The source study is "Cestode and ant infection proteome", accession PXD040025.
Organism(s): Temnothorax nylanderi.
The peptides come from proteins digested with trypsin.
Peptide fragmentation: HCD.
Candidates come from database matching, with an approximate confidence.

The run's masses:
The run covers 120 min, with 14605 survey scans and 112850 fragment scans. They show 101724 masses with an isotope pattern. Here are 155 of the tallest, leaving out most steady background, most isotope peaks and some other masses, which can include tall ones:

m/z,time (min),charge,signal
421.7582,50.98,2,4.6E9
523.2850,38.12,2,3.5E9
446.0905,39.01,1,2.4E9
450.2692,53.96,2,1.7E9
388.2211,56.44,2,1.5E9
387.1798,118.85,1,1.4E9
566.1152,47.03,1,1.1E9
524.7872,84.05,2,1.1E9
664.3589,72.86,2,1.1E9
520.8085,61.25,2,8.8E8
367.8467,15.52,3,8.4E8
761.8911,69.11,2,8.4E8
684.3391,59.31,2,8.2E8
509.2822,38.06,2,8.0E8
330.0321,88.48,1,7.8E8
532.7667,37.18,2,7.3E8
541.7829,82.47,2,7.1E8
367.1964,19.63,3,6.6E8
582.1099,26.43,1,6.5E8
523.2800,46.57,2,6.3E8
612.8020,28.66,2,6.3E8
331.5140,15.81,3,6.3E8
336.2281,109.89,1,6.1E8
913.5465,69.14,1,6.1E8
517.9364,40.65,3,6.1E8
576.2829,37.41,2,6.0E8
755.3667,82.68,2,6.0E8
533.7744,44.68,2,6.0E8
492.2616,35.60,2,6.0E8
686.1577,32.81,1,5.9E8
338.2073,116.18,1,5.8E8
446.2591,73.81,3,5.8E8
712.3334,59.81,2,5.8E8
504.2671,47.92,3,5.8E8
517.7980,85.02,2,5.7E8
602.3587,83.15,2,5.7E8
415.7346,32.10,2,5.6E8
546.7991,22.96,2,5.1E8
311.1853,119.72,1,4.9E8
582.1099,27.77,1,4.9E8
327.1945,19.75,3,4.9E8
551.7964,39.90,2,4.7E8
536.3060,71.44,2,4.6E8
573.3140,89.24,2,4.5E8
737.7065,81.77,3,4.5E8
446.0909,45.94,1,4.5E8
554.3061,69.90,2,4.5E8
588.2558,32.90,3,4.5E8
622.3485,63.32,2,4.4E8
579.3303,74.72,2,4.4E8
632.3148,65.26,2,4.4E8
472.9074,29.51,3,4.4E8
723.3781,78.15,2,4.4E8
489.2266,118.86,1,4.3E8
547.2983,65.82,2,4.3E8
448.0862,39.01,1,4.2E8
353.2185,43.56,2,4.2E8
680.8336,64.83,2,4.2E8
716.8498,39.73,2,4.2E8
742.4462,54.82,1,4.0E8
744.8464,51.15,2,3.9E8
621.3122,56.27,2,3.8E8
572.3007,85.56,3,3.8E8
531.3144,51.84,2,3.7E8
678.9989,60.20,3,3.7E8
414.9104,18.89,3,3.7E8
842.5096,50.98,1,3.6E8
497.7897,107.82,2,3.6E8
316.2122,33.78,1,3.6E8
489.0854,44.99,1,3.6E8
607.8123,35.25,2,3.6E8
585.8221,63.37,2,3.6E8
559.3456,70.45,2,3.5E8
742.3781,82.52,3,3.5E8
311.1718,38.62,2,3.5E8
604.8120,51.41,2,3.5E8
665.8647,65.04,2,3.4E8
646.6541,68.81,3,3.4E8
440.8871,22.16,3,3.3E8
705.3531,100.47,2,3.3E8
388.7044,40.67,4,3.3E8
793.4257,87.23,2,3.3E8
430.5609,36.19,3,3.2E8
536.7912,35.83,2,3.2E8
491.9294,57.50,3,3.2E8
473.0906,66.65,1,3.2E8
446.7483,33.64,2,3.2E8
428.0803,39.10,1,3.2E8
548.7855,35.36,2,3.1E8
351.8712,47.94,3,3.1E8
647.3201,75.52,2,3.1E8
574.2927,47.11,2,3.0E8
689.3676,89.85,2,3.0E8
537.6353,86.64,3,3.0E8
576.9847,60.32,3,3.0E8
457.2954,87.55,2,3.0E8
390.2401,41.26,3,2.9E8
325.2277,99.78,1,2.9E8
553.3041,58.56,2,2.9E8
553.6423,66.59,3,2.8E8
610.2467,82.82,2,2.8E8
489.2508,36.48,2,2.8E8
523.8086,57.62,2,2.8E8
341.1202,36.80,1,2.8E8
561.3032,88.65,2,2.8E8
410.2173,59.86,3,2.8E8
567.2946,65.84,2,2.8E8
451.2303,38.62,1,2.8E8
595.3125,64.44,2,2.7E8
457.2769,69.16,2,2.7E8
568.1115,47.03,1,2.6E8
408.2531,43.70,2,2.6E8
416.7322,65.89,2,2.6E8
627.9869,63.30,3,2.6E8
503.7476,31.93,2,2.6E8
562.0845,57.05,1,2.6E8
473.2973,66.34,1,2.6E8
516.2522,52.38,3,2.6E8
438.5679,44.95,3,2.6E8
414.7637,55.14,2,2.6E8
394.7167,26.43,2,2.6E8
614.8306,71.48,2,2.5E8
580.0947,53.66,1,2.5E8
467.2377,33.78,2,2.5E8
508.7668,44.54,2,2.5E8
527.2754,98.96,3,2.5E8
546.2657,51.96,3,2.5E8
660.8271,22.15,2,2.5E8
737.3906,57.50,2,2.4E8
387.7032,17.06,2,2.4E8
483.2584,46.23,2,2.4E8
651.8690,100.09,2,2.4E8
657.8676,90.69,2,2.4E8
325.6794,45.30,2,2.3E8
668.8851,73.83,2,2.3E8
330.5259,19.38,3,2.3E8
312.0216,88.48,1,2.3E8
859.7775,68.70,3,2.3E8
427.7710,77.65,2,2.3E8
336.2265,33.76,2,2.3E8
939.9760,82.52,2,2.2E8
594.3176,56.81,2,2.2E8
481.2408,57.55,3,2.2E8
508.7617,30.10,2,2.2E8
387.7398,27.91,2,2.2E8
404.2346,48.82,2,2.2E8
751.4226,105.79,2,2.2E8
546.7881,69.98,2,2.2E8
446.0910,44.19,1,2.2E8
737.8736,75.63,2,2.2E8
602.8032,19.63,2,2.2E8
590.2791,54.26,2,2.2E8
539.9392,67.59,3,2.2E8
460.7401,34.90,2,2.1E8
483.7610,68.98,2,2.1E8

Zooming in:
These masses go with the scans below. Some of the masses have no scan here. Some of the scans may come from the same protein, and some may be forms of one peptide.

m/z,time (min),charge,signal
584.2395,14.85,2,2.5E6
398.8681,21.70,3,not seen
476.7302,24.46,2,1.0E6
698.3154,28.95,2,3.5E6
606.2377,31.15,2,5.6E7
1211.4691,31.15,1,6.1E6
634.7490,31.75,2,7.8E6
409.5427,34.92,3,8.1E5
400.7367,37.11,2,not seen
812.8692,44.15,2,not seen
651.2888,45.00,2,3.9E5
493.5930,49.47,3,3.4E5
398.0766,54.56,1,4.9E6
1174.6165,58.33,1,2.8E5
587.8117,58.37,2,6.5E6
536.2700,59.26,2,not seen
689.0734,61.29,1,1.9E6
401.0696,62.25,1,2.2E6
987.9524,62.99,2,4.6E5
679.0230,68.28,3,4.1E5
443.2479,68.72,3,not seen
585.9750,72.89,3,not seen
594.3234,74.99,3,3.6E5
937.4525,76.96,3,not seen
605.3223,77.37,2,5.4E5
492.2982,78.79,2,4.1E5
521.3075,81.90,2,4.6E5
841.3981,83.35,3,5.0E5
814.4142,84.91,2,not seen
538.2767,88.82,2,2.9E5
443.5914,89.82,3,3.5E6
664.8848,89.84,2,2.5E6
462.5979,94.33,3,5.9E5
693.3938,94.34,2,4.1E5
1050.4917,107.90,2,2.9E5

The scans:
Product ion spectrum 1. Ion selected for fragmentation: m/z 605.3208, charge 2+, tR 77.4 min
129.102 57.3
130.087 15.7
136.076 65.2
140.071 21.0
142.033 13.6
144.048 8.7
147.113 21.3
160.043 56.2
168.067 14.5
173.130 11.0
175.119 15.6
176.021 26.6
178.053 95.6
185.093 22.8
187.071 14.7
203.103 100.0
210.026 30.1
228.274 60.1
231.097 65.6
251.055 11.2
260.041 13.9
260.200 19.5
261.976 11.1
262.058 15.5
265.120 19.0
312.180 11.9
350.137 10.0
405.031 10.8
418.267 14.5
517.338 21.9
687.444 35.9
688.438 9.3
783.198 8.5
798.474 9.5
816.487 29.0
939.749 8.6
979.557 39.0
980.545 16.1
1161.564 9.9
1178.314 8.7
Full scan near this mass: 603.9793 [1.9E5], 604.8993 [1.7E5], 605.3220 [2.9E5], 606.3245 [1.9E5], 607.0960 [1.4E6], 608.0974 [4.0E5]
Peptide call: TEYEGLVSALK
Reliability: 99%
Fragment matches: {"147.113": "y_1 +K", "260.200": "y_2 +L", "418.267": "y_4 +SA", "517.338": "y_5 +V", "687.444": "y_7 +GL", "816.487": "y_8 +E", "979.557": "y_9 +Y", "231.097": "b_2 +TE", "129.102": "y_1-18", "130.087": "y_1-17", "798.474": "y_8-18", "203.103": "a_2", "187.071": "EG internal", "350.137": "YEG internal", "136.076": "immonium Y"}

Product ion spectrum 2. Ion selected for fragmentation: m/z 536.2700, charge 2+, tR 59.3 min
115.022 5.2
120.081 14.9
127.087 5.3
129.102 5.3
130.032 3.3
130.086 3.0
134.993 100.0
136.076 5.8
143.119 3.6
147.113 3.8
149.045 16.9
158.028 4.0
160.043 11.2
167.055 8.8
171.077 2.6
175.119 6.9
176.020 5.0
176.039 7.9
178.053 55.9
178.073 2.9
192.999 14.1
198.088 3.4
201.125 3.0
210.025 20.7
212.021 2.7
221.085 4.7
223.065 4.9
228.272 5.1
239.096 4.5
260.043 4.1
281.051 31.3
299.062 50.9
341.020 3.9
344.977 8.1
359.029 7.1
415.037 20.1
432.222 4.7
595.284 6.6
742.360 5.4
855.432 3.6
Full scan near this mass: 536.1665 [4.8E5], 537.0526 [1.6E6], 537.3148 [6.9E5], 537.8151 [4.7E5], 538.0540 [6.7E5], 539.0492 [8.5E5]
Peptide call: QSLFYAADR selected as M+1
Reliability: 90%
Fragment matches: {"175.119": "y_1 +R", "432.222": "y_4 +AAD", "595.284": "y_5 +Y", "742.360": "y_6 +F", "855.432": "y_7 +L", "198.088": "b_2-18", "120.081": "immonium F", "136.076": "immonium Y"}

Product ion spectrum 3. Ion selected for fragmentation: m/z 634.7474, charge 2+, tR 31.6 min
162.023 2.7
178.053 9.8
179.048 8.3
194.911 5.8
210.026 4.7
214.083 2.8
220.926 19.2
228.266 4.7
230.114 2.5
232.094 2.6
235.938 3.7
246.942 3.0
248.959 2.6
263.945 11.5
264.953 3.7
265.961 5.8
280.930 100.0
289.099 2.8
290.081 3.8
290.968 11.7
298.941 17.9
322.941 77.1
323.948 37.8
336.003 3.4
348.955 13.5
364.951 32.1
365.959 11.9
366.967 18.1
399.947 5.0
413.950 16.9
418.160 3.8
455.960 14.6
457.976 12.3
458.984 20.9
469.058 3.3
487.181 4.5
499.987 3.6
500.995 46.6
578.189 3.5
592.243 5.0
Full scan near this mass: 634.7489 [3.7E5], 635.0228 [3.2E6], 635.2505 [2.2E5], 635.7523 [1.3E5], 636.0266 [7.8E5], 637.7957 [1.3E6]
Peptide call: [Carbamidomethyl]-SSGEC[Carbamidomethyl]VPSTQC[Carbamidomethyl]
Reliability: 30%
Runners-up: SSGE[Carbamidomethyl]C[Carbamidomethyl]VPSTQC[Carbamidomethyl] (5%); something else (65%)
Fragment matches for the leading candidate: {"179.048": "y_1 +C[Carbamidomethyl]", "592.243": "y_5", "232.094": "b_2 +[Carbamidomethyl]-SS", "418.160": "b_4 +GE", "578.189": "b_5 +C[Carbamidomethyl]", "289.099": "y_2-18", "290.081": "y_2-17", "214.083": "b_2-18"}

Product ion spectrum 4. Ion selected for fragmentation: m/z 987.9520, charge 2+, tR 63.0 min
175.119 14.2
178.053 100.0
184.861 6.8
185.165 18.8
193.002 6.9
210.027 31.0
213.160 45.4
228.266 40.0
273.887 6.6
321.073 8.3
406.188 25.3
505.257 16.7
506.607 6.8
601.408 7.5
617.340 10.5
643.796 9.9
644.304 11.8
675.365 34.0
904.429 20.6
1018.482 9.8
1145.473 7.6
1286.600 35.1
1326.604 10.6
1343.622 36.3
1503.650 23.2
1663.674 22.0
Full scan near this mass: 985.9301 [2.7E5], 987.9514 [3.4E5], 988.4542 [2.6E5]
Peptide call: VLVC[Carbamidomethyl]C[Carbamidomethyl]GPGNNGGDGLVC[Carbamidomethyl]AR
Reliability: 99%
Fragment matches: {"175.119": "y_1 +R", "406.188": "y_3 +C[Carbamidomethyl]A", "505.257": "y_4 +V", "675.365": "y_6 +GL", "904.429": "y_9 +GGD", "1018.482": "y_10 +N", "1286.600": "y_13 +PGN", "643.796": "y_13^2", "1343.622": "y_14 +G", "1503.650": "y_15 +C[Carbamidomethyl]", "1663.674": "y_16 +C[Carbamidomethyl]", "213.160": "b_2 +VL", "1326.604": "y_14-17", "185.165": "a_2"}

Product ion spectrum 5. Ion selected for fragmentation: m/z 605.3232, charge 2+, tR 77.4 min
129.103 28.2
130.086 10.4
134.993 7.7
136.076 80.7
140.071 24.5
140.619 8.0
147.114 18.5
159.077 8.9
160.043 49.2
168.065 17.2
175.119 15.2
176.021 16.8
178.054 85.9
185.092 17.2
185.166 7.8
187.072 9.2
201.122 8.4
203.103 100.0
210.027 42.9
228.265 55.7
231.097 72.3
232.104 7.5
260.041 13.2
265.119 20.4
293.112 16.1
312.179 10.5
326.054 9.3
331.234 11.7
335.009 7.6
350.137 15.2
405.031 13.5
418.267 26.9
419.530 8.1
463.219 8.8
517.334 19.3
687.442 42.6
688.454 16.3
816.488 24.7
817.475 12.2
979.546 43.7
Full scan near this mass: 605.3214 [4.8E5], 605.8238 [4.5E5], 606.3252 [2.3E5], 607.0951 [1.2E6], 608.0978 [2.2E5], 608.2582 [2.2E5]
Same precursor as scan 1 and at about the same time. Recurring here: scan 1's b_2, y_1, y_4, y_5, y_7, y_8 and y_9.
Peptide call: TEYEGLVSALK
Reliability: 99%
Fragment matches: {"147.114": "y_1 +K", "331.234": "y_3 +AL", "418.267": "y_4 +S", "517.334": "y_5 +V", "687.442": "y_7 +GL", "816.488": "y_8 +E", "979.546": "y_9 +Y", "231.097": "b_2 +TE", "129.103": "y_1-18", "130.086": "y_1-17", "203.103": "a_2", "159.077": "SA internal", "187.072": "EG internal", "265.119": "EY-28 internal", "293.112": "EY internal", "350.137": "YEG internal", "463.219": "YEGL internal", "136.076": "immonium Y"}

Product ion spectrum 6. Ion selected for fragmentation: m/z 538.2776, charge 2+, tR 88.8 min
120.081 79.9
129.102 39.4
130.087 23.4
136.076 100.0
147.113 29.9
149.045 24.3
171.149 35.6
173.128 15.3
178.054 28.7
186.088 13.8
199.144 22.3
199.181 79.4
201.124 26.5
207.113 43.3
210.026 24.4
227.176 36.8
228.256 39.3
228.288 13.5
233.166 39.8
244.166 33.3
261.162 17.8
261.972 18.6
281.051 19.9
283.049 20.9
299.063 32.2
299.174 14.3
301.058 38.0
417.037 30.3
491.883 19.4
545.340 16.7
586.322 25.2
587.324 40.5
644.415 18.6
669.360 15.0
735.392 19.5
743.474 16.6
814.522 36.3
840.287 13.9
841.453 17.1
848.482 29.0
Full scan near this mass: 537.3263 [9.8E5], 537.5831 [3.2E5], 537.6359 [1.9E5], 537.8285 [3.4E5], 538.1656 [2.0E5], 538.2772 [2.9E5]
Peptide call: YATAFDFIK
Reliability: 90%
Fragment matches: {"147.113": "y_1 +K", "669.360": "y_5", "841.453": "y_7 +TA", "129.102": "y_1-18", "130.087": "y_1-17", "207.113": "a_2", "120.081": "immonium F", "136.076": "immonium Y"}

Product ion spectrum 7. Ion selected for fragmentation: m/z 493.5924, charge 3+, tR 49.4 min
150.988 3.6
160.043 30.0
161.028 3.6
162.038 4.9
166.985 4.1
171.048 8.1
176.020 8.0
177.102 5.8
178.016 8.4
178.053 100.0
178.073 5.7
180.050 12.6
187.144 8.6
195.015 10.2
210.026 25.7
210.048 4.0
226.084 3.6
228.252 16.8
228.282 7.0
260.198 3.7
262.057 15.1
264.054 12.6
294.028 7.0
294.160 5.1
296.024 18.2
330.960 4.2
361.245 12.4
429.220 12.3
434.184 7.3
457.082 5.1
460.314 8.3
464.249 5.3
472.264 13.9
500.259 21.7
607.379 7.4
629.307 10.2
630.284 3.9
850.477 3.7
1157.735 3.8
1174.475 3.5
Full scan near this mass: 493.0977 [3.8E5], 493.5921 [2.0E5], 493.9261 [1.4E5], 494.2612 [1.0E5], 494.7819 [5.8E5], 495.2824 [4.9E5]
Peptide call: [Carbamidomethyl]-RTNAENEFVTIK
Reliability: 70%
Runners-up: something else (30%)
Fragment matches: {"260.198": "y_2 +IK", "361.245": "y_3 +T", "460.314": "y_4 +V", "607.379": "y_5 +F", "850.477": "y_7 +NE", "429.220": "b_3 +[Carbamidomethyl]-RTN", "500.259": "b_4 +A", "629.307": "b_5 +E", "472.264": "a_4"}

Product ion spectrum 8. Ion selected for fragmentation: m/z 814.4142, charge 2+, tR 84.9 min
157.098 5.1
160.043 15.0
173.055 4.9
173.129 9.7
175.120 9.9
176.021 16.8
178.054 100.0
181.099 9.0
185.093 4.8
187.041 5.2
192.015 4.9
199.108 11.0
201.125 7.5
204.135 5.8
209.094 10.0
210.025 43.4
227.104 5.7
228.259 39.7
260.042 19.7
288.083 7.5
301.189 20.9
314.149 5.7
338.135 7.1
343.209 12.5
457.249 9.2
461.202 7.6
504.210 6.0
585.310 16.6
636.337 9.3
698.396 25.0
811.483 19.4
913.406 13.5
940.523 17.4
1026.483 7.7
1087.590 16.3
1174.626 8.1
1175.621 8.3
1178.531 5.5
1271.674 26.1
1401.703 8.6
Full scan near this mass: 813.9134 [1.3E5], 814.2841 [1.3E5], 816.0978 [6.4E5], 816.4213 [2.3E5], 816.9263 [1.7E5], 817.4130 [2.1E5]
Peptide call: EPEPSFEILQNPAR selected as M+1
Reliability: 99%
Fragment matches: {"175.120": "y_1 +R", "343.209": "y_3 +PA", "457.249": "y_4 +N", "585.310": "y_5 +Q", "698.396": "y_6 +L", "811.483": "y_7 +I", "940.523": "y_8 +E", "1087.590": "y_9 +F", "1174.626": "y_10 +S", "1271.674": "y_11 +P", "636.337": "y_11^2", "227.104": "b_2 +EP", "209.094": "b_2-18", "338.135": "b_3-18", "199.108": "a_2", "461.202": "EPSF internal", "1175.621": "y_10 M+1"}

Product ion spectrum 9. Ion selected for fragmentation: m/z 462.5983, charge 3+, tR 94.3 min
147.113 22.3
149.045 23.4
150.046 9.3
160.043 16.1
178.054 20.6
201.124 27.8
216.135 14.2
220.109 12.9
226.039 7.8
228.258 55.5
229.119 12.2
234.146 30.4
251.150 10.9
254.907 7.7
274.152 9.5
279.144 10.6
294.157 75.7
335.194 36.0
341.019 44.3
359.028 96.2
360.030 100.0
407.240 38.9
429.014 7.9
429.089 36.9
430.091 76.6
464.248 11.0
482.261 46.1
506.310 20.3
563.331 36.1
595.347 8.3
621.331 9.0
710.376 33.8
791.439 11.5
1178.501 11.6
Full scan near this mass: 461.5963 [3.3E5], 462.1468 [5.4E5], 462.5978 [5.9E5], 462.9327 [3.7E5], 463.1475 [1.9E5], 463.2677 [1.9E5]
Peptide call: [Carbamidomethyl]-VHLVGIDIFTSK
Reliability: 60%
Runners-up: VH[Carbamidomethyl]LVGIDIFTSK (10%); something else (30%)
Fragment matches for the leading candidate: {"147.113": "y_1 +K", "234.146": "y_2 +S", "335.194": "y_3 +T", "482.261": "y_4 +F", "595.347": "y_5 +I", "710.376": "y_6 +D", "294.157": "b_2 +[Carbamidomethyl]-VH", "407.240": "b_3 +L", "506.310": "b_4 +V", "563.331": "b_5 +G", "791.439": "b_7 +ID", "216.135": "y_2-18", "464.248": "y_4-18"}

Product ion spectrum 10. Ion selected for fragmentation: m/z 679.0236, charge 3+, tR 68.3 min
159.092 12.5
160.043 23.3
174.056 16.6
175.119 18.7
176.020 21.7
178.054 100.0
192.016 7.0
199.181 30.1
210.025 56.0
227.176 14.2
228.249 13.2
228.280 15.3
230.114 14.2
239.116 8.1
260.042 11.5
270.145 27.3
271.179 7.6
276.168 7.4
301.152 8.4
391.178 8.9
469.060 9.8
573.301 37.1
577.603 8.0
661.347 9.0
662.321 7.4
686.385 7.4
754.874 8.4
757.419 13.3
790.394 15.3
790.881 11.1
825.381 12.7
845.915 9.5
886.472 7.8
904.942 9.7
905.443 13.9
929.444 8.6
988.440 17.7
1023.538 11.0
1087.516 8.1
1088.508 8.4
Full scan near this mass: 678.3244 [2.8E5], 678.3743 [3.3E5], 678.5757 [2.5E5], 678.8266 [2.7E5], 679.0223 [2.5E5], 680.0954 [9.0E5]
Peptide call: LLTQALEENHEALPAETR
Reliability: 99%
Fragment matches: {"175.119": "y_1 +R", "276.168": "y_2 +T", "573.301": "y_5 +PAE", "686.385": "y_6 +L", "757.419": "y_7 +A", "886.472": "y_8 +E", "1023.538": "y_9 +H", "754.874": "y_13^2", "790.394": "y_14^2 +A", "904.942": "y_16^2 +TQ", "227.176": "b_2 +LL", "230.114": "y_4-17^2", "845.915": "y_15-17^2", "199.181": "a_2", "301.152": "TQA internal", "905.443": "y_16^2 M+1"}

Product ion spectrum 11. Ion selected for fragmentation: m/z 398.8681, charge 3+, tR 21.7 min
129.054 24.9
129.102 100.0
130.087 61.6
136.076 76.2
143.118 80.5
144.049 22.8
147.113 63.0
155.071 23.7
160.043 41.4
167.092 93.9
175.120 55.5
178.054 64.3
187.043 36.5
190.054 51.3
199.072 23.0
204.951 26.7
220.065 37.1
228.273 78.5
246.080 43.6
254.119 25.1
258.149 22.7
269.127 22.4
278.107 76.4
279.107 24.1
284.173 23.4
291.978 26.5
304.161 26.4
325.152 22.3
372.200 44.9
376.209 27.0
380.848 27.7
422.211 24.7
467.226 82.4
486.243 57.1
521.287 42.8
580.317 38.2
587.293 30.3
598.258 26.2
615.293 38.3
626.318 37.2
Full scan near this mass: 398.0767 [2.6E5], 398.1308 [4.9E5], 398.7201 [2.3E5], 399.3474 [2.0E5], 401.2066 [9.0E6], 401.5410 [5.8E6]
Peptide call: RTNNELYER
Reliability: 95%
Fragment matches: {"175.120": "y_1 +R", "304.161": "y_2 +E", "467.226": "y_3 +Y", "372.200": "b_3 +RTN", "486.243": "b_4 +N", "615.293": "b_5 +E", "598.258": "b_5-17", "587.293": "a_5", "136.076": "immonium Y"}

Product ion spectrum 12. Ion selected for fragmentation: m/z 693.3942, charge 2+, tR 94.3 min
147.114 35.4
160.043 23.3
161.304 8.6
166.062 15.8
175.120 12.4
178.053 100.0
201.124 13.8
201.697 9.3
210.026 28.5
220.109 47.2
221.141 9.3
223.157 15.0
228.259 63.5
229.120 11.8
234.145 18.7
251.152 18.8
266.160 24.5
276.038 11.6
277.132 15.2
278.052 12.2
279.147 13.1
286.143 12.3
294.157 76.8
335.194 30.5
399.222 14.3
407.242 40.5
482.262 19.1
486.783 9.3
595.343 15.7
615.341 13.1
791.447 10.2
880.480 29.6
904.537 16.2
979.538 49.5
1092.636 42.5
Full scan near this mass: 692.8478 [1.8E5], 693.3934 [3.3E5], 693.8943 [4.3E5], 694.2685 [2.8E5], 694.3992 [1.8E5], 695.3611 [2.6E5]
Peptide call: [Carbamidomethyl]-VHLVGIDIFTSK
Reliability: 45%
Runners-up: VH[Carbamidomethyl]LVGIDIFTSK (25%); something else (30%)
Fragment matches for the leading candidate: {"147.114": "y_1 +K", "234.145": "y_2 +S", "335.194": "y_3 +T", "482.262": "y_4 +F", "595.343": "y_5 +I", "880.480": "y_8 +GID", "979.538": "y_9 +V", "1092.636": "y_10 +L", "294.157": "b_2 +[Carbamidomethyl]-VH", "407.242": "b_3 +L", "791.447": "b_7", "904.537": "b_8 +I", "266.160": "a_2", "201.124": "ID-28 internal", "223.157": "HL-28 internal", "229.120": "ID internal", "251.152": "HL internal", "286.143": "GID internal", "399.222": "GIDI internal"}

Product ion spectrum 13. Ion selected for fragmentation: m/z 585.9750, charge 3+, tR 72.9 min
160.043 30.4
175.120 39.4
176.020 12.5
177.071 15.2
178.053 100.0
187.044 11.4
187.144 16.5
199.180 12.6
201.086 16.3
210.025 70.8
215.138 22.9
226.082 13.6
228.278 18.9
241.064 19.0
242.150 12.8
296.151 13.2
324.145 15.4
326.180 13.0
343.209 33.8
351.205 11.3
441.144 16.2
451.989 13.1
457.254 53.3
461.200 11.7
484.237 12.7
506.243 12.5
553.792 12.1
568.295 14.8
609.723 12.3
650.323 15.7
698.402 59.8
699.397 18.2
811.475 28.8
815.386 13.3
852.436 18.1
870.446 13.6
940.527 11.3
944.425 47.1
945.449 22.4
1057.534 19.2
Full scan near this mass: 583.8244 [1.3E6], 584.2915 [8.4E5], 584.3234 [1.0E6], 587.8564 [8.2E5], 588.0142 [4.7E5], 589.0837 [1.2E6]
Peptide call: KEPEPSFEILQNPAR selected as M+1
Reliability: 99%
Fragment matches: {"175.120": "y_1 +R", "343.209": "y_3 +PA", "457.254": "y_4 +N", "698.402": "y_6 +LQ", "811.475": "y_7 +I", "940.527": "y_8 +E", "484.237": "b_4", "815.386": "b_7 +PSF", "944.425": "b_8 +E", "1057.534": "b_9 +I", "326.180": "y_3-17", "650.323": "b_6-18"}

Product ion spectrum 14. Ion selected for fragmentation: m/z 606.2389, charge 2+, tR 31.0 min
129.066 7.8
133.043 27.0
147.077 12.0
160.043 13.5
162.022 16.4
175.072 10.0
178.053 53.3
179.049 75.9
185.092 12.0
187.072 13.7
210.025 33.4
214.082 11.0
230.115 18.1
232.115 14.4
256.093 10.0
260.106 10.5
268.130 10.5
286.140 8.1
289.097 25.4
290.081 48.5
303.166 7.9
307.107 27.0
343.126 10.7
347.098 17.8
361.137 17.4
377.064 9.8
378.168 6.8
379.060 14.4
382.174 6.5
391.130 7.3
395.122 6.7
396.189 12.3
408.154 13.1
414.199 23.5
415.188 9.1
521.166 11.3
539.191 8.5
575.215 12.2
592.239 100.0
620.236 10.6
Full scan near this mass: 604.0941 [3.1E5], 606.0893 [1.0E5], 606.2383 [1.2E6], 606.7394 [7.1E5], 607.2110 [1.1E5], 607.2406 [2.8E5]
Peptide call: SSGEC[Carbamidomethyl]VPSTQC[Carbamidomethyl]
Reliability: 99%
Fragment matches: {"179.049": "y_1 +C[Carbamidomethyl]", "307.107": "y_2 +Q", "408.154": "y_3 +T", "592.239": "y_5 +PS", "175.072": "b_2 +SS", "361.137": "b_4 +GE", "521.166": "b_5 +C[Carbamidomethyl]", "620.236": "b_6 +V", "289.097": "y_2-18", "290.081": "y_2-17", "391.130": "y_3-17", "575.215": "y_5-17", "214.082": "b_3-18", "343.126": "b_4-18", "147.077": "a_2", "185.092": "PS internal", "187.072": "GE internal", "230.115": "TQ internal", "260.106": "C[Carbamidomethyl]V internal", "268.130": "PST-18 internal", "286.140": "PST internal", "414.199": "PSTQ internal", "133.043": "immonium C(cam)"}

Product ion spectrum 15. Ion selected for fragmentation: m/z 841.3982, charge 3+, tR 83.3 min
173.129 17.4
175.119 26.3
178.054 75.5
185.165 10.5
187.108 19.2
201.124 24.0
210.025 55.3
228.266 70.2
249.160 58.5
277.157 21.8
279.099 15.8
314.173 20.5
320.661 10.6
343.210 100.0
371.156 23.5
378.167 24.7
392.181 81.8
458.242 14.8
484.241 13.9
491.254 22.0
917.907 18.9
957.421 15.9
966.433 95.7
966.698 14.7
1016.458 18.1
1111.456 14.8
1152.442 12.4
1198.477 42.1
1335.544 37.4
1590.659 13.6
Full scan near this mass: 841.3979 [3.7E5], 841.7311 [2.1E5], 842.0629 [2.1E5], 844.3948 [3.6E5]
Peptide call: IYDVVPSGELLHSTYC[Carbamidomethyl]GGDDPAR selected as M+1
Reliability: 99%
Fragment matches: {"175.119": "y_1 +R", "343.210": "y_3 +PA", "458.242": "y_4 +D", "1111.456": "y_10", "1198.477": "y_11 +S", "1335.544": "y_12 +H", "917.907": "y_17^2", "966.433": "y_18^2 +P", "277.157": "b_2 +IY", "392.181": "b_3 +D", "491.254": "b_4 +V", "957.421": "y_18-18^2", "249.160": "a_2", "279.099": "YD internal", "314.173": "DVV internal", "371.156": "PSGE internal", "378.167": "YDV internal", "484.241": "PSGEL internal"}

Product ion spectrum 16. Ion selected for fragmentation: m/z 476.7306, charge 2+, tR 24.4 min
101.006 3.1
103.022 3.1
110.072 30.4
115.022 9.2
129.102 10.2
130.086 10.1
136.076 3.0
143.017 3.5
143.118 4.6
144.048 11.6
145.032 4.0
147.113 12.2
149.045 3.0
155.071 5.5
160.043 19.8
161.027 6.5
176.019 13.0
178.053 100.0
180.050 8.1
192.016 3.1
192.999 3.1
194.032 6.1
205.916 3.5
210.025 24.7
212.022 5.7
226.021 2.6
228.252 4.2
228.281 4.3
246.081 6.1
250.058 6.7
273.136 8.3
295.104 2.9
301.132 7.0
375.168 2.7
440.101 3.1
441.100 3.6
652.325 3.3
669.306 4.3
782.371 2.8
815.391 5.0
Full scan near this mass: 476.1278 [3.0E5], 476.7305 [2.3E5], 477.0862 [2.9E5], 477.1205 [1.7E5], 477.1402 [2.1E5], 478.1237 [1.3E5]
Peptide call: HYEGFTAK
Reliability: 90%
Fragment matches: {"147.113": "y_1 +K", "652.325": "y_6", "815.391": "y_7 +Y", "301.132": "b_2 +HY", "129.102": "y_1-18", "130.086": "y_1-17", "273.136": "a_2", "110.072": "immonium H", "136.076": "immonium Y"}

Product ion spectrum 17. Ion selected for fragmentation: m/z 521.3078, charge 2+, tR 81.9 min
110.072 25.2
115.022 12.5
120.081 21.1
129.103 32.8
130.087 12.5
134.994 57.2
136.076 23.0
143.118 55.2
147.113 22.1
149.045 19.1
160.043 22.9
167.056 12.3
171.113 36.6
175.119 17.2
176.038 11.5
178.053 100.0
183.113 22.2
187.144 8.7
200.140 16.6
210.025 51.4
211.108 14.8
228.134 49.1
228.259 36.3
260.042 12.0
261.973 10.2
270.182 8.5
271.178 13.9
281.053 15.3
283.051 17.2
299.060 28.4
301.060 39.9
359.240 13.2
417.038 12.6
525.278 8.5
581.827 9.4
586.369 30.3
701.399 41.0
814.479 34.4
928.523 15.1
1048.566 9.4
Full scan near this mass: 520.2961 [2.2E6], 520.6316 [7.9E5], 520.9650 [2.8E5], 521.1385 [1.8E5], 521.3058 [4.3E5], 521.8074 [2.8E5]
Peptide call: LNIDNIIAR
Reliability: 99%
Fragment matches: {"175.119": "y_1 +R", "359.240": "y_3 +IA", "586.369": "y_5 +NI", "701.399": "y_6 +D", "814.479": "y_7 +I", "928.523": "y_8 +N", "228.134": "b_2 +LN", "211.108": "b_2-17", "200.140": "a_2"}

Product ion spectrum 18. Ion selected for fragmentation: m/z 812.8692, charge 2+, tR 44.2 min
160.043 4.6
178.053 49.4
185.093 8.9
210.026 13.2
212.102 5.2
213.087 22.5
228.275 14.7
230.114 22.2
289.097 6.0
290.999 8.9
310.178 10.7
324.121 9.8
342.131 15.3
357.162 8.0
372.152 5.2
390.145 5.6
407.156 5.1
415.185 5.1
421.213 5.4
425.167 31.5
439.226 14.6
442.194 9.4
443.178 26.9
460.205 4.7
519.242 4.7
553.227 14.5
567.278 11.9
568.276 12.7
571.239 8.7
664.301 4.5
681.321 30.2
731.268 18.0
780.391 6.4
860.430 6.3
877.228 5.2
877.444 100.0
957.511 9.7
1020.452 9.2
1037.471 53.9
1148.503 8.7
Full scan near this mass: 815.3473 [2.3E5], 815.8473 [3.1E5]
Peptide call: QTETQC[Carbamidomethyl]PVNQEYK
Reliability: 99%
Fragment matches: {"310.178": "y_2 +YK", "439.226": "y_3 +E", "567.278": "y_4 +Q", "681.321": "y_5 +N", "780.391": "y_6 +V", "877.444": "y_7 +P", "1037.471": "y_8 +C[Carbamidomethyl]", "519.242": "y_8^2", "230.114": "b_2 +QT", "460.205": "b_4 +ET", "421.213": "y_3-18", "664.301": "y_5-17", "1020.452": "y_8-17", "1148.503": "y_9-17", "212.102": "b_2-18", "213.087": "b_2-17", "342.131": "b_3-17", "442.194": "b_4-18", "443.178": "b_4-17", "571.239": "b_5-17", "731.268": "b_6-17", "289.097": "QC[Carbamidomethyl] internal", "357.162": "C[Carbamidomethyl]PV internal", "372.152": "NQE internal", "390.145": "TQC[Carbamidomethyl] internal", "568.276": "PVNQE internal"}

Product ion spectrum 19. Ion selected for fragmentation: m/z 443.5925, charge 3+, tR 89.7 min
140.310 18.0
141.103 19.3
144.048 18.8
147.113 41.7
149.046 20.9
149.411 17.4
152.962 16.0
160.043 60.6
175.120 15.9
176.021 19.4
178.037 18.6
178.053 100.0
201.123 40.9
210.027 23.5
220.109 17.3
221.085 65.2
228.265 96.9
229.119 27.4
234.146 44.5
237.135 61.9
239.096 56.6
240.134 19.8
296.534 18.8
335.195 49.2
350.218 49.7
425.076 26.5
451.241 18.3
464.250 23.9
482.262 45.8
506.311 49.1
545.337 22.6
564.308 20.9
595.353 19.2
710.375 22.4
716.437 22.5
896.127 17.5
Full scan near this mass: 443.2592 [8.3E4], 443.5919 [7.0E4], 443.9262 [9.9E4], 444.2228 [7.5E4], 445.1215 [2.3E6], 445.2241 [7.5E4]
Peptide call: VHLVGIDIFTSK
Reliability: 99%
Fragment matches: {"147.113": "y_1 +K", "234.146": "y_2 +S", "335.195": "y_3 +T", "482.262": "y_4 +F", "595.353": "y_5 +I", "710.375": "y_6 +D", "237.135": "b_2 +VH", "350.218": "b_3 +L", "506.311": "b_5 +VG", "464.250": "y_4-18"}

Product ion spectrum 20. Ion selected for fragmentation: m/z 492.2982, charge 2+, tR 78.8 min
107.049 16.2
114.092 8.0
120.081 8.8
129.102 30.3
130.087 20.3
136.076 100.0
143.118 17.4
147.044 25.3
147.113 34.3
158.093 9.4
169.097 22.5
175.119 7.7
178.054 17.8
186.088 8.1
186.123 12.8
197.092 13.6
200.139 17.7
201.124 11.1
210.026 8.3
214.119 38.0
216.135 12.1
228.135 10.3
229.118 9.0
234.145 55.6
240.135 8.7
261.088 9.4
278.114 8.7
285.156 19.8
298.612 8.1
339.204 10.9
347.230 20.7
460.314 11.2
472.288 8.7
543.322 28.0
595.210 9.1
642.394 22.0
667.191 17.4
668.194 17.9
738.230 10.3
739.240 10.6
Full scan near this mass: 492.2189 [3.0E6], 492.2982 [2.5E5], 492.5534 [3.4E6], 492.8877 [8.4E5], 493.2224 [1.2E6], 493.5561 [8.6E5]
Peptide call: LDIVALPSR
Reliability: 90%
Fragment matches: {"175.119": "y_1 +R", "472.288": "y_4 +LPS", "543.322": "y_5 +A", "642.394": "y_6 +V", "229.118": "b_2 +LD", "158.093": "y_1-17", "228.135": "y_4-17^2", "201.124": "a_2"}

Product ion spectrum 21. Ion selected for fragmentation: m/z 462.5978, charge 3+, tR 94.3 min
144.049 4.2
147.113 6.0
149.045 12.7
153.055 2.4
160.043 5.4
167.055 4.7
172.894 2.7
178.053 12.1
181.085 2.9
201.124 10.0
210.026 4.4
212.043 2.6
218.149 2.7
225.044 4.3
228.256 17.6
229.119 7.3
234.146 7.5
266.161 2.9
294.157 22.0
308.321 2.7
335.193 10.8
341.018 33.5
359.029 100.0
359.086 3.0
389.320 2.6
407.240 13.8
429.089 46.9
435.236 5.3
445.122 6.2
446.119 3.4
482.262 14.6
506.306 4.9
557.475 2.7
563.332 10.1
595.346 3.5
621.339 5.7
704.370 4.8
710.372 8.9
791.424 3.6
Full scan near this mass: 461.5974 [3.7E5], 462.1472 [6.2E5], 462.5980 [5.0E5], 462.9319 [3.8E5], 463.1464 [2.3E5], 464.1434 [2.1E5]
Against scan 19, this peptide measures about 57.02 Da heavier. Shared peaks include that scan's y_1, y_2, y_3, y_4, y_5 and y_6. Shifted by that mass: scan 19's b_2 to 294.157, b_3 to 407.240, b_5 to 563.332.
Peptide call: [Carbamidomethyl]-VHLVGIDIFTSK
Reliability: 55%
Runners-up: VH[Carbamidomethyl]LVGIDIFTSK (15%); something else (30%)
Fragment matches for the leading candidate: {"147.113": "y_1 +K", "234.146": "y_2 +S", "335.193": "y_3 +T", "482.262": "y_4 +F", "595.346": "y_5 +I", "710.372": "y_6 +D", "294.157": "b_2 +[Carbamidomethyl]-VH", "407.240": "b_3 +L", "506.306": "b_4 +V", "563.332": "b_5 +G", "266.161": "a_2"}

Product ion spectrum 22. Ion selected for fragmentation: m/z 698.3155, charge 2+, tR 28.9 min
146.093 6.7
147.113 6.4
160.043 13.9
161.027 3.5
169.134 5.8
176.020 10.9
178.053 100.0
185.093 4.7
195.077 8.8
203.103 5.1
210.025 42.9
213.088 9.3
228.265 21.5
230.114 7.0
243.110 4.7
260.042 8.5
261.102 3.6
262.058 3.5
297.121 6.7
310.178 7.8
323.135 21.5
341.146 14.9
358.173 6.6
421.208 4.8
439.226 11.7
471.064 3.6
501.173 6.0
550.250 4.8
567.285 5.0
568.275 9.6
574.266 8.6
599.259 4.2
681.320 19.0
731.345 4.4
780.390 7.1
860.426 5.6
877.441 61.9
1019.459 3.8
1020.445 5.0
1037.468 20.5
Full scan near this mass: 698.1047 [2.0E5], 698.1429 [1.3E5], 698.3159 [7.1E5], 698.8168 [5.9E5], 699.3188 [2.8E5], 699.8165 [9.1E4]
Against scan 18, the neutral mass is about 229.11 Da lighter. The peaks in common include that scan's y_2, y_3, y_4, y_5, y_6, y_7 and y_8.
Peptide call: ETQC[Carbamidomethyl]PVNQEYK
Reliability: 99%
Fragment matches: {"147.113": "y_1 +K", "310.178": "y_2 +Y", "439.226": "y_3 +E", "567.285": "y_4 +Q", "681.320": "y_5 +N", "780.390": "y_6 +V", "877.441": "y_7 +P", "1037.468": "y_8 +C[Carbamidomethyl]", "421.208": "y_3-18", "550.250": "y_4-17", "860.426": "y_7-17", "1019.459": "y_8-18", "1020.445": "y_8-17", "574.266": "y_9-18^2", "213.088": "b_2-18", "341.146": "b_3-18", "501.173": "b_4-18", "203.103": "a_2", "230.114": "TQ internal", "243.110": "NQ internal", "568.275": "PVNQE internal"}

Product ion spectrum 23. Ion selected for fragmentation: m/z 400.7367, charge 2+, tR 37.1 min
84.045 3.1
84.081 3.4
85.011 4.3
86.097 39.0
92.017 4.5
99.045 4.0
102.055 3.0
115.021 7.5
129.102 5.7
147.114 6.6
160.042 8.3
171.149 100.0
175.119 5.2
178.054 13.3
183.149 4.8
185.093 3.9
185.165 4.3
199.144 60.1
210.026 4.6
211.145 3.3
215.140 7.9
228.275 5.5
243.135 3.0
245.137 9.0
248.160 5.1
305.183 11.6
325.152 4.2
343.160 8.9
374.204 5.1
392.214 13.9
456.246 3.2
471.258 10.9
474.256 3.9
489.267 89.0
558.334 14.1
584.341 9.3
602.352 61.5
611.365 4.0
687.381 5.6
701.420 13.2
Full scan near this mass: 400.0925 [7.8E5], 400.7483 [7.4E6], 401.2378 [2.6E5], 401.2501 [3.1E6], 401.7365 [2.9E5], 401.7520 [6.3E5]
Peptide call: LEQLAAR
Reliability: 40%
Runners-up: LEGIVNR (20%); something else (40%)
Fragment matches for the leading candidate: {"175.119": "y_1 +R", "558.334": "y_5", "687.381": "y_6 +E", "243.135": "b_2 +LE", "215.140": "a_2", "392.214": "parent-17^2", "84.045": "immonium E-18", "86.097": "immonium L/I", "102.055": "immonium E"}
Probably co-isolated: VVLPSGTK, 2+, precursor 400.75. Ions: y_1 147.114, b_2 199.144, y_2 248.160, y_3 305.183, y_5 489.267, y_6 602.352, y_7 701.420

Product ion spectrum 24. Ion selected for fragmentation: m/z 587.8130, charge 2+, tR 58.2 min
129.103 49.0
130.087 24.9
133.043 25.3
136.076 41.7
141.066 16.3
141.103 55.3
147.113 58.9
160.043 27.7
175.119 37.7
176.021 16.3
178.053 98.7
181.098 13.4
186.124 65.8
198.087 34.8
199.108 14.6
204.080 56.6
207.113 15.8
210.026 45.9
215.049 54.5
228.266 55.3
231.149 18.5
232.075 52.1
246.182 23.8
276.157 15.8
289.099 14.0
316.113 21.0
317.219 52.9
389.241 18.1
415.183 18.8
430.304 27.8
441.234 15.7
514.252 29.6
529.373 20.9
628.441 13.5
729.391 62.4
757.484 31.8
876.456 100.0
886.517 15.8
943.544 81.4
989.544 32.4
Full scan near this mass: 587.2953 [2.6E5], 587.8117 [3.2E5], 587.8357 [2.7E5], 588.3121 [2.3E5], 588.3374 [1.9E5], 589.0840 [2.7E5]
Peptide call: AC[Carbamidomethyl]GEEVVIAVK
Reliability: 99%
Fragment matches: {"147.113": "y_1 +K", "246.182": "y_2 +V", "317.219": "y_3 +A", "430.304": "y_4 +I", "529.373": "y_5 +V", "628.441": "y_6 +V", "757.484": "y_7 +E", "943.544": "y_9 +GE", "232.075": "b_2 +AC[Carbamidomethyl]", "289.099": "b_3 +G", "129.103": "y_1-18", "130.087": "y_1-17", "204.080": "a_2", "316.113": "GEE internal", "415.183": "GEEV internal", "133.043": "immonium C(cam)"}

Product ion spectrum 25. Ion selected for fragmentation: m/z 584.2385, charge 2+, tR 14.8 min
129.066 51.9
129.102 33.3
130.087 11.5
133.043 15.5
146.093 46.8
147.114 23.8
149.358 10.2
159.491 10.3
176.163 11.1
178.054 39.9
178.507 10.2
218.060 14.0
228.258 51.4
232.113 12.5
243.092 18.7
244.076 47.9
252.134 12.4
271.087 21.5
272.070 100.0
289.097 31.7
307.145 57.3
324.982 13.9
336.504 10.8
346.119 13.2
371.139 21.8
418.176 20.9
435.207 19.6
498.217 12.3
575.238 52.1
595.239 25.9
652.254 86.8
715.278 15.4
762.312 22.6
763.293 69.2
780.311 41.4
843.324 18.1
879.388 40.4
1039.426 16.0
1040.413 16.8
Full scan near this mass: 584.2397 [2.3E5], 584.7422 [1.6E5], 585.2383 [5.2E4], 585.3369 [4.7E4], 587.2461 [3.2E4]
Peptide call: QC[Carbamidomethyl]VQGC[Carbamidomethyl]QC[Carbamidomethyl]K
Reliability: 99%
Fragment matches: {"147.114": "y_1 +K", "307.145": "y_2 +C[Carbamidomethyl]", "435.207": "y_3 +Q", "595.239": "y_4 +C[Carbamidomethyl]", "652.254": "y_5 +G", "780.311": "y_6 +Q", "879.388": "y_7 +V", "1039.426": "y_8 +C[Carbamidomethyl]", "289.097": "b_2 +QC[Carbamidomethyl]", "129.102": "y_1-18", "130.087": "y_1-17", "418.176": "y_3-17", "763.293": "y_6-17", "271.087": "b_2-18", "272.070": "b_2-17", "371.139": "b_3-17", "498.217": "b_4-18", "715.278": "b_6-18", "843.324": "b_7-18", "575.238": "parent-18^2", "218.060": "GC[Carbamidomethyl] internal", "346.119": "QGC[Carbamidomethyl] internal", "133.043": "immonium C(cam)"}

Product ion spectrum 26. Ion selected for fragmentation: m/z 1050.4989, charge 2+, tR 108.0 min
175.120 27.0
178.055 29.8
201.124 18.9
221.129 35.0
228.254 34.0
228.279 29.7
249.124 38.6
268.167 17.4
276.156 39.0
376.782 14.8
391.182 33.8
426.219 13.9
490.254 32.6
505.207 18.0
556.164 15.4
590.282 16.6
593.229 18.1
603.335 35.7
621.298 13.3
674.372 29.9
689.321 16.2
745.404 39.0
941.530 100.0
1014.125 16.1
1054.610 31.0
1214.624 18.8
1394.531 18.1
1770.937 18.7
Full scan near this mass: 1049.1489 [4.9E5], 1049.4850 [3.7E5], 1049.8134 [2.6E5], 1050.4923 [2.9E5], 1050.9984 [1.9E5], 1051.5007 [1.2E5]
Peptide call: TFTDC[Carbamidomethyl]FNC[Carbamidomethyl]LPVAAIVDEK
Reliability: 99%
Fragment matches: {"276.156": "y_2 +EK", "391.182": "y_3 +D", "490.254": "y_4 +V", "603.335": "y_5 +I", "674.372": "y_6 +A", "745.404": "y_7 +A", "941.530": "y_9 +PV", "1054.610": "y_10 +L", "249.124": "b_2 +TF", "221.129": "a_2", "268.167": "PVA internal"}

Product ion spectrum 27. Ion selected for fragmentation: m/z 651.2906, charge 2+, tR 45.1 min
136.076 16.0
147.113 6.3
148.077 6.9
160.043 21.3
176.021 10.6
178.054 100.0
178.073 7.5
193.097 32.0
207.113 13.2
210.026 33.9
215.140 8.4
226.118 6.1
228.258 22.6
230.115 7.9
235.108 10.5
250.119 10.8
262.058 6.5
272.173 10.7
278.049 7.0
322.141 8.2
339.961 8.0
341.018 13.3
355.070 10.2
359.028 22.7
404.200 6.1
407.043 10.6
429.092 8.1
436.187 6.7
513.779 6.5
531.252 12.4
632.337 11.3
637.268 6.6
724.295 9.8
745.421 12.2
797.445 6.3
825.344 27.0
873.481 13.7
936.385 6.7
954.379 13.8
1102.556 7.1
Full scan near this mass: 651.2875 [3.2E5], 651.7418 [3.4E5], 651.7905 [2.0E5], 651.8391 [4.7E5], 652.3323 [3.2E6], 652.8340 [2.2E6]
Peptide call: FSLETSSNC[Carbamidomethyl]EK
Reliability: 99%
Fragment matches: {"147.113": "y_1 +K", "436.187": "y_3 +C[Carbamidomethyl]E", "637.268": "y_5 +SN", "724.295": "y_6 +S", "825.344": "y_7 +T", "954.379": "y_8 +E", "235.108": "b_2 +FS", "936.385": "y_8-18", "207.113": "a_2"}

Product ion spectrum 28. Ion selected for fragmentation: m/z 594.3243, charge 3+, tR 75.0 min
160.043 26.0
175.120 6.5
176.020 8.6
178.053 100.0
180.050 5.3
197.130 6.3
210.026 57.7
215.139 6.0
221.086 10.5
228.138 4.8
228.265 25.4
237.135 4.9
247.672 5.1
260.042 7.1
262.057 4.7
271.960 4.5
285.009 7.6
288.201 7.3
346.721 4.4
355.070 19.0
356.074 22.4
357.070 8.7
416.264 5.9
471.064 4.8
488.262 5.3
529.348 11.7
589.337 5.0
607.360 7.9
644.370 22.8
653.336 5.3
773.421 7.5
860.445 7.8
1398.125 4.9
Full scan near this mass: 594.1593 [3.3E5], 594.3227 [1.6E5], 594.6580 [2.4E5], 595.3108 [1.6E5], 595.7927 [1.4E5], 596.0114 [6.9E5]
Peptide call: VAVHSLLSNSEDLQIR
Reliability: 99%
Fragment matches: {"175.120": "y_1 +R", "288.201": "y_2 +I", "416.264": "y_3 +Q", "529.348": "y_4 +L", "644.370": "y_5 +D", "773.421": "y_6 +E", "860.445": "y_7 +S", "607.360": "b_6", "589.337": "b_6-18"}

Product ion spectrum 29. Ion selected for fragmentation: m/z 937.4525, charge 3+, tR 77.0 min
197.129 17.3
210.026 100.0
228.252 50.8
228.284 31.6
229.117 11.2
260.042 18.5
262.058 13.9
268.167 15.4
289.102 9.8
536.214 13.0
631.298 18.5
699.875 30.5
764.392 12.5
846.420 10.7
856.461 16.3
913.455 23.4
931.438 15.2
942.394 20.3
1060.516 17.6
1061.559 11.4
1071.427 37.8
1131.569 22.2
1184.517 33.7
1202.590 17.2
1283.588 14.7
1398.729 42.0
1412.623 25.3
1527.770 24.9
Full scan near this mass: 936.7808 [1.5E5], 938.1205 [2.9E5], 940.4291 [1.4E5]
Peptide call: HTQTDTEEELVEPVAAFGPKPEEEK
Reliability: 90%
Fragment matches: {"631.298": "y_5", "913.455": "y_8 +GPK", "1060.516": "y_9 +F", "1131.569": "y_10 +A", "1202.590": "y_11 +A", "1398.729": "y_13 +PV", "699.875": "y_13^2", "1527.770": "y_14 +E", "764.392": "y_14^2", "942.394": "b_8", "1071.427": "b_9 +E", "536.214": "b_9^2", "1184.517": "b_10 +L", "1283.588": "b_11 +V", "1412.623": "b_12 +E", "931.438": "parent-18^3", "197.129": "PV internal", "229.117": "VE internal", "268.167": "PVA internal"}

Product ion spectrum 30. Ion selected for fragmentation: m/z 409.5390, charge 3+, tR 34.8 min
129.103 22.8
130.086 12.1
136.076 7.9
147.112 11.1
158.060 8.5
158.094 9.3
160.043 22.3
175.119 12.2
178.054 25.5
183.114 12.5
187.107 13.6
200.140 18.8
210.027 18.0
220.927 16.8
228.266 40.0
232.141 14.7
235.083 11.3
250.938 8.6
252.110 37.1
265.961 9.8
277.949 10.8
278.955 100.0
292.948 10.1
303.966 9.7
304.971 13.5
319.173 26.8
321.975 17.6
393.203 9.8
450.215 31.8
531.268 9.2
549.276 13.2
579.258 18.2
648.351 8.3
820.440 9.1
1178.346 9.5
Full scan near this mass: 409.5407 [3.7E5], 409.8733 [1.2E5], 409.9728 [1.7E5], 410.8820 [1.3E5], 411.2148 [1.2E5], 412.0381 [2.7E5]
Peptide call: NHPISVEMGSR
Reliability: 95%
Fragment matches: {"175.119": "y_1 +R", "319.173": "y_3 +GS", "450.215": "y_4 +M", "579.258": "y_5 +E", "252.110": "b_2 +NH", "549.276": "b_5 +PIS", "648.351": "b_6 +V", "158.094": "y_1-17", "235.083": "b_2-17", "531.268": "b_5-18"}

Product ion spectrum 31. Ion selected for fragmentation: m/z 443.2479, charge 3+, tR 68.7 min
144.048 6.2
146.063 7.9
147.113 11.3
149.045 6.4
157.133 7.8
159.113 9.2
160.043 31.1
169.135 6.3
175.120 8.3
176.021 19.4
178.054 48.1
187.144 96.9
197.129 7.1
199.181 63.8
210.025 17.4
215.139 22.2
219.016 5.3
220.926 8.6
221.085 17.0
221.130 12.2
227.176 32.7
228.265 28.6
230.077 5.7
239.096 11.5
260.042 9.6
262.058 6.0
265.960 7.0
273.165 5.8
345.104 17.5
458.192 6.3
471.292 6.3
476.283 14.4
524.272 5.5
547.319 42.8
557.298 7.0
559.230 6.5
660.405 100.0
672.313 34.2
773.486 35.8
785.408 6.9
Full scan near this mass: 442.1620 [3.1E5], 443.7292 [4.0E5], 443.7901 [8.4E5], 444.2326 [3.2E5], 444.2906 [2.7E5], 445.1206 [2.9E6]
Peptide call: unidentified

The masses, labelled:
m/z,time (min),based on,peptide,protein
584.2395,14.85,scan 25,QC[Carbamidomethyl]VQGC[Carbamidomethyl]QC[Carbamidomethyl]K,Chymotrypsin inhibitor-like (A0A6J1PZB4)
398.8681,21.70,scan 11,RTNNELYER,NAD(P)H-hydrate epimerase (A0A6J1Q9Y5)
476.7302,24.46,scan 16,HYEGFTAK,Cubilin-like (A0A6J1QWM0)
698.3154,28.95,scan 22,ETQC[Carbamidomethyl]PVNQEYK,Chymotrypsin inhibitor-like (A0A6J1PZB4)
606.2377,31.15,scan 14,SSGEC[Carbamidomethyl]VPSTQC[Carbamidomethyl],Chymotrypsin inhibitor-like (A0A6J1PZB4)
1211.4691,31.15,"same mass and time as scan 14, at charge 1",SSGEC[Carbamidomethyl]VPSTQC[Carbamidomethyl],Chymotrypsin inhibitor-like (A0A6J1PZB4)
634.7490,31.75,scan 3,[Carbamidomethyl]-SSGEC[Carbamidomethyl]VPSTQC[Carbamidomethyl] (only a guess),"Chymotrypsin inhibitor-like (A0A6J1PZB4), if the peptide is right"
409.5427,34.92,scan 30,NHPISVEMGSR,Cubilin-like (A0A6J1QWM0)
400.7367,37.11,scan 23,LEQLAAR (only a guess),"Spectrin beta chain (A0A4S2JAQ5), if the peptide is right"
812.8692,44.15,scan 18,QTETQC[Carbamidomethyl]PVNQEYK,Chymotrypsin inhibitor-like (A0A6J1PZB4)
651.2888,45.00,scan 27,FSLETSSNC[Carbamidomethyl]EK,Cubilin-like (A0A6J1QWM0)
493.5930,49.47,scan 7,[Carbamidomethyl]-RTNAENEFVTIK (uncertain),"KRT1 of Homo sapiens (or a close relative), a contaminant, if the peptide is right"
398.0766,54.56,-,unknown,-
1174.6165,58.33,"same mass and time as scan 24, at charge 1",AC[Carbamidomethyl]GEEVVIAVK,Eukaryotic translation initiation factor 5A (A0A4S2JQR0)
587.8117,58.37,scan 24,AC[Carbamidomethyl]GEEVVIAVK,Eukaryotic translation initiation factor 5A (A0A4S2JQR0)
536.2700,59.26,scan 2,QSLFYAADR selected as M+1,Thyrotropin-releasing hormone-degrading ectoenzyme-like isoform X1 (A0A6J1Q3B4)
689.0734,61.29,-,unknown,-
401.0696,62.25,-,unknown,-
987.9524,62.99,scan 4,VLVC[Carbamidomethyl]C[Carbamidomethyl]GPGNNGGDGLVC[Carbamidomethyl]AR,NAD(P)H-hydrate epimerase (A0A6J1Q9Y5)
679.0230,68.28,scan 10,LLTQALEENHEALPAETR,Thyrotropin-releasing hormone-degrading ectoenzyme-like isoform X1 (A0A6J1Q3B4)
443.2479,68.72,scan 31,unknown,-
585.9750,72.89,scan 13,KEPEPSFEILQNPAR selected as M+1,26S proteasome non-ATPase regulatory subunit 1 (A0A6J1PXM2)
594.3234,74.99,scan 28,VAVHSLLSNSEDLQIR,Uncharacterized protein LOC112466950 isoform X1 (A0A6J1RA38)
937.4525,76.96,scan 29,HTQTDTEEELVEPVAAFGPKPEEEK,26S proteasome non-ATPase regulatory subunit 1 (A0A6J1PXM2)
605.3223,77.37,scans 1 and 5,TEYEGLVSALK,Uncharacterized protein LOC112466950 isoform X1 (A0A6J1RA38)
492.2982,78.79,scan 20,LDIVALPSR,Thyrotropin-releasing hormone-degrading ectoenzyme-like isoform X1 (A0A6J1Q3B4)
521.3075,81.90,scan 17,LNIDNIIAR,Serine/threonine-protein phosphatase (A0A6J1QYP2)
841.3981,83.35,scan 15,IYDVVPSGELLHSTYC[Carbamidomethyl]GGDDPAR selected as M+1,Cubilin-like (A0A6J1QWM0)
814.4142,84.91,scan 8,EPEPSFEILQNPAR selected as M+1,26S proteasome non-ATPase regulatory subunit 1 (A0A6J1PXM2)
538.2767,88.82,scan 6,YATAFDFIK,Thyrotropin-releasing hormone-degrading ectoenzyme-like isoform X1 (A0A6J1Q3B4)
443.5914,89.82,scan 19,VHLVGIDIFTSK,Eukaryotic translation initiation factor 5A (A0A4S2JQR0)
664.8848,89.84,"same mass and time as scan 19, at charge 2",VHLVGIDIFTSK,Eukaryotic translation initiation factor 5A (A0A4S2JQR0)
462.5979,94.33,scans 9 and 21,[Carbamidomethyl]-VHLVGIDIFTSK (uncertain),"Eukaryotic translation initiation factor 5A (A0A4S2JQR0), if the peptide is right"
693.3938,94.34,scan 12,[Carbamidomethyl]-VHLVGIDIFTSK (only a guess),"Eukaryotic translation initiation factor 5A (A0A4S2JQR0), if the peptide is right"
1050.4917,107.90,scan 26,TFTDC[Carbamidomethyl]FNC[Carbamidomethyl]LPVAAIVDEK,Serine/threonine-protein phosphatase (A0A6J1QYP2)

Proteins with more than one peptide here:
- Scans 1, 5 and 28: 2 peptides of Uncharacterized protein LOC112466950 isoform X1 (LOC112466950, A0A6J1RA38, Temnothorax curvispinosus). These scans cover residues 388-398 and 537-552 of its 660 residues.
- Scans 2, 6, 10 and 20: 4 peptides of Thyrotropin-releasing hormone-degrading ectoenzyme-like isoform X1 (LOC112457373, A0A6J1Q3B4, Temnothorax curvispinosus). These scans cover residues 469-477, 492-500, 765-782 and 800-808 of its 1088 residues.
- Scans 4 and 11: 2 peptides of NAD(P)H-hydrate epimerase (LOC112459267, A0A6J1Q9Y5, Temnothorax curvispinosus). These scans cover residues 93-111 and 127-135 of its 275 residues.
- Scans 8, 13 and 29: 3 peptides of 26S proteasome non-ATPase regulatory subunit 1 (LOC112456058, A0A6J1PXM2, Temnothorax curvispinosus). These scans cover residues 937-951 and 984-1008 of its 1021 residues.
- Scans 14, 18, 22 and 25: 4 peptides of Chymotrypsin inhibitor-like (LOC112456749, A0A6J1PZB4, Temnothorax curvispinosus). These scans cover residues 22-34, 55-63 and 70-80 of its 80 residues. Scan 3 may belong here too.
- Scans 15, 16, 27 and 30: 4 peptides of Cubilin-like (LOC112463092, A0A6J1QWM0, Temnothorax curvispinosus). These scans cover residues 2928-2938, 3222-3229, 3452-3462 and 3679-3701 of its 3744 residues.
- Scans 17 and 26: 2 peptides of Serine/threonine-protein phosphatase (LOC112463539, A0A6J1QYP2, Temnothorax curvispinosus). These scans cover residues 7-15 and 151-168 of its 328 residues.
- Scans 19 and 24: 2 peptides of Eukaryotic translation initiation factor 5A (DBV15_00393, A0A4S2JQR0, Temnothorax longispinosus). These scans cover residues 90-101 and 175-185 of its 192 residues. Scans 9, 12 and 21 may belong here too.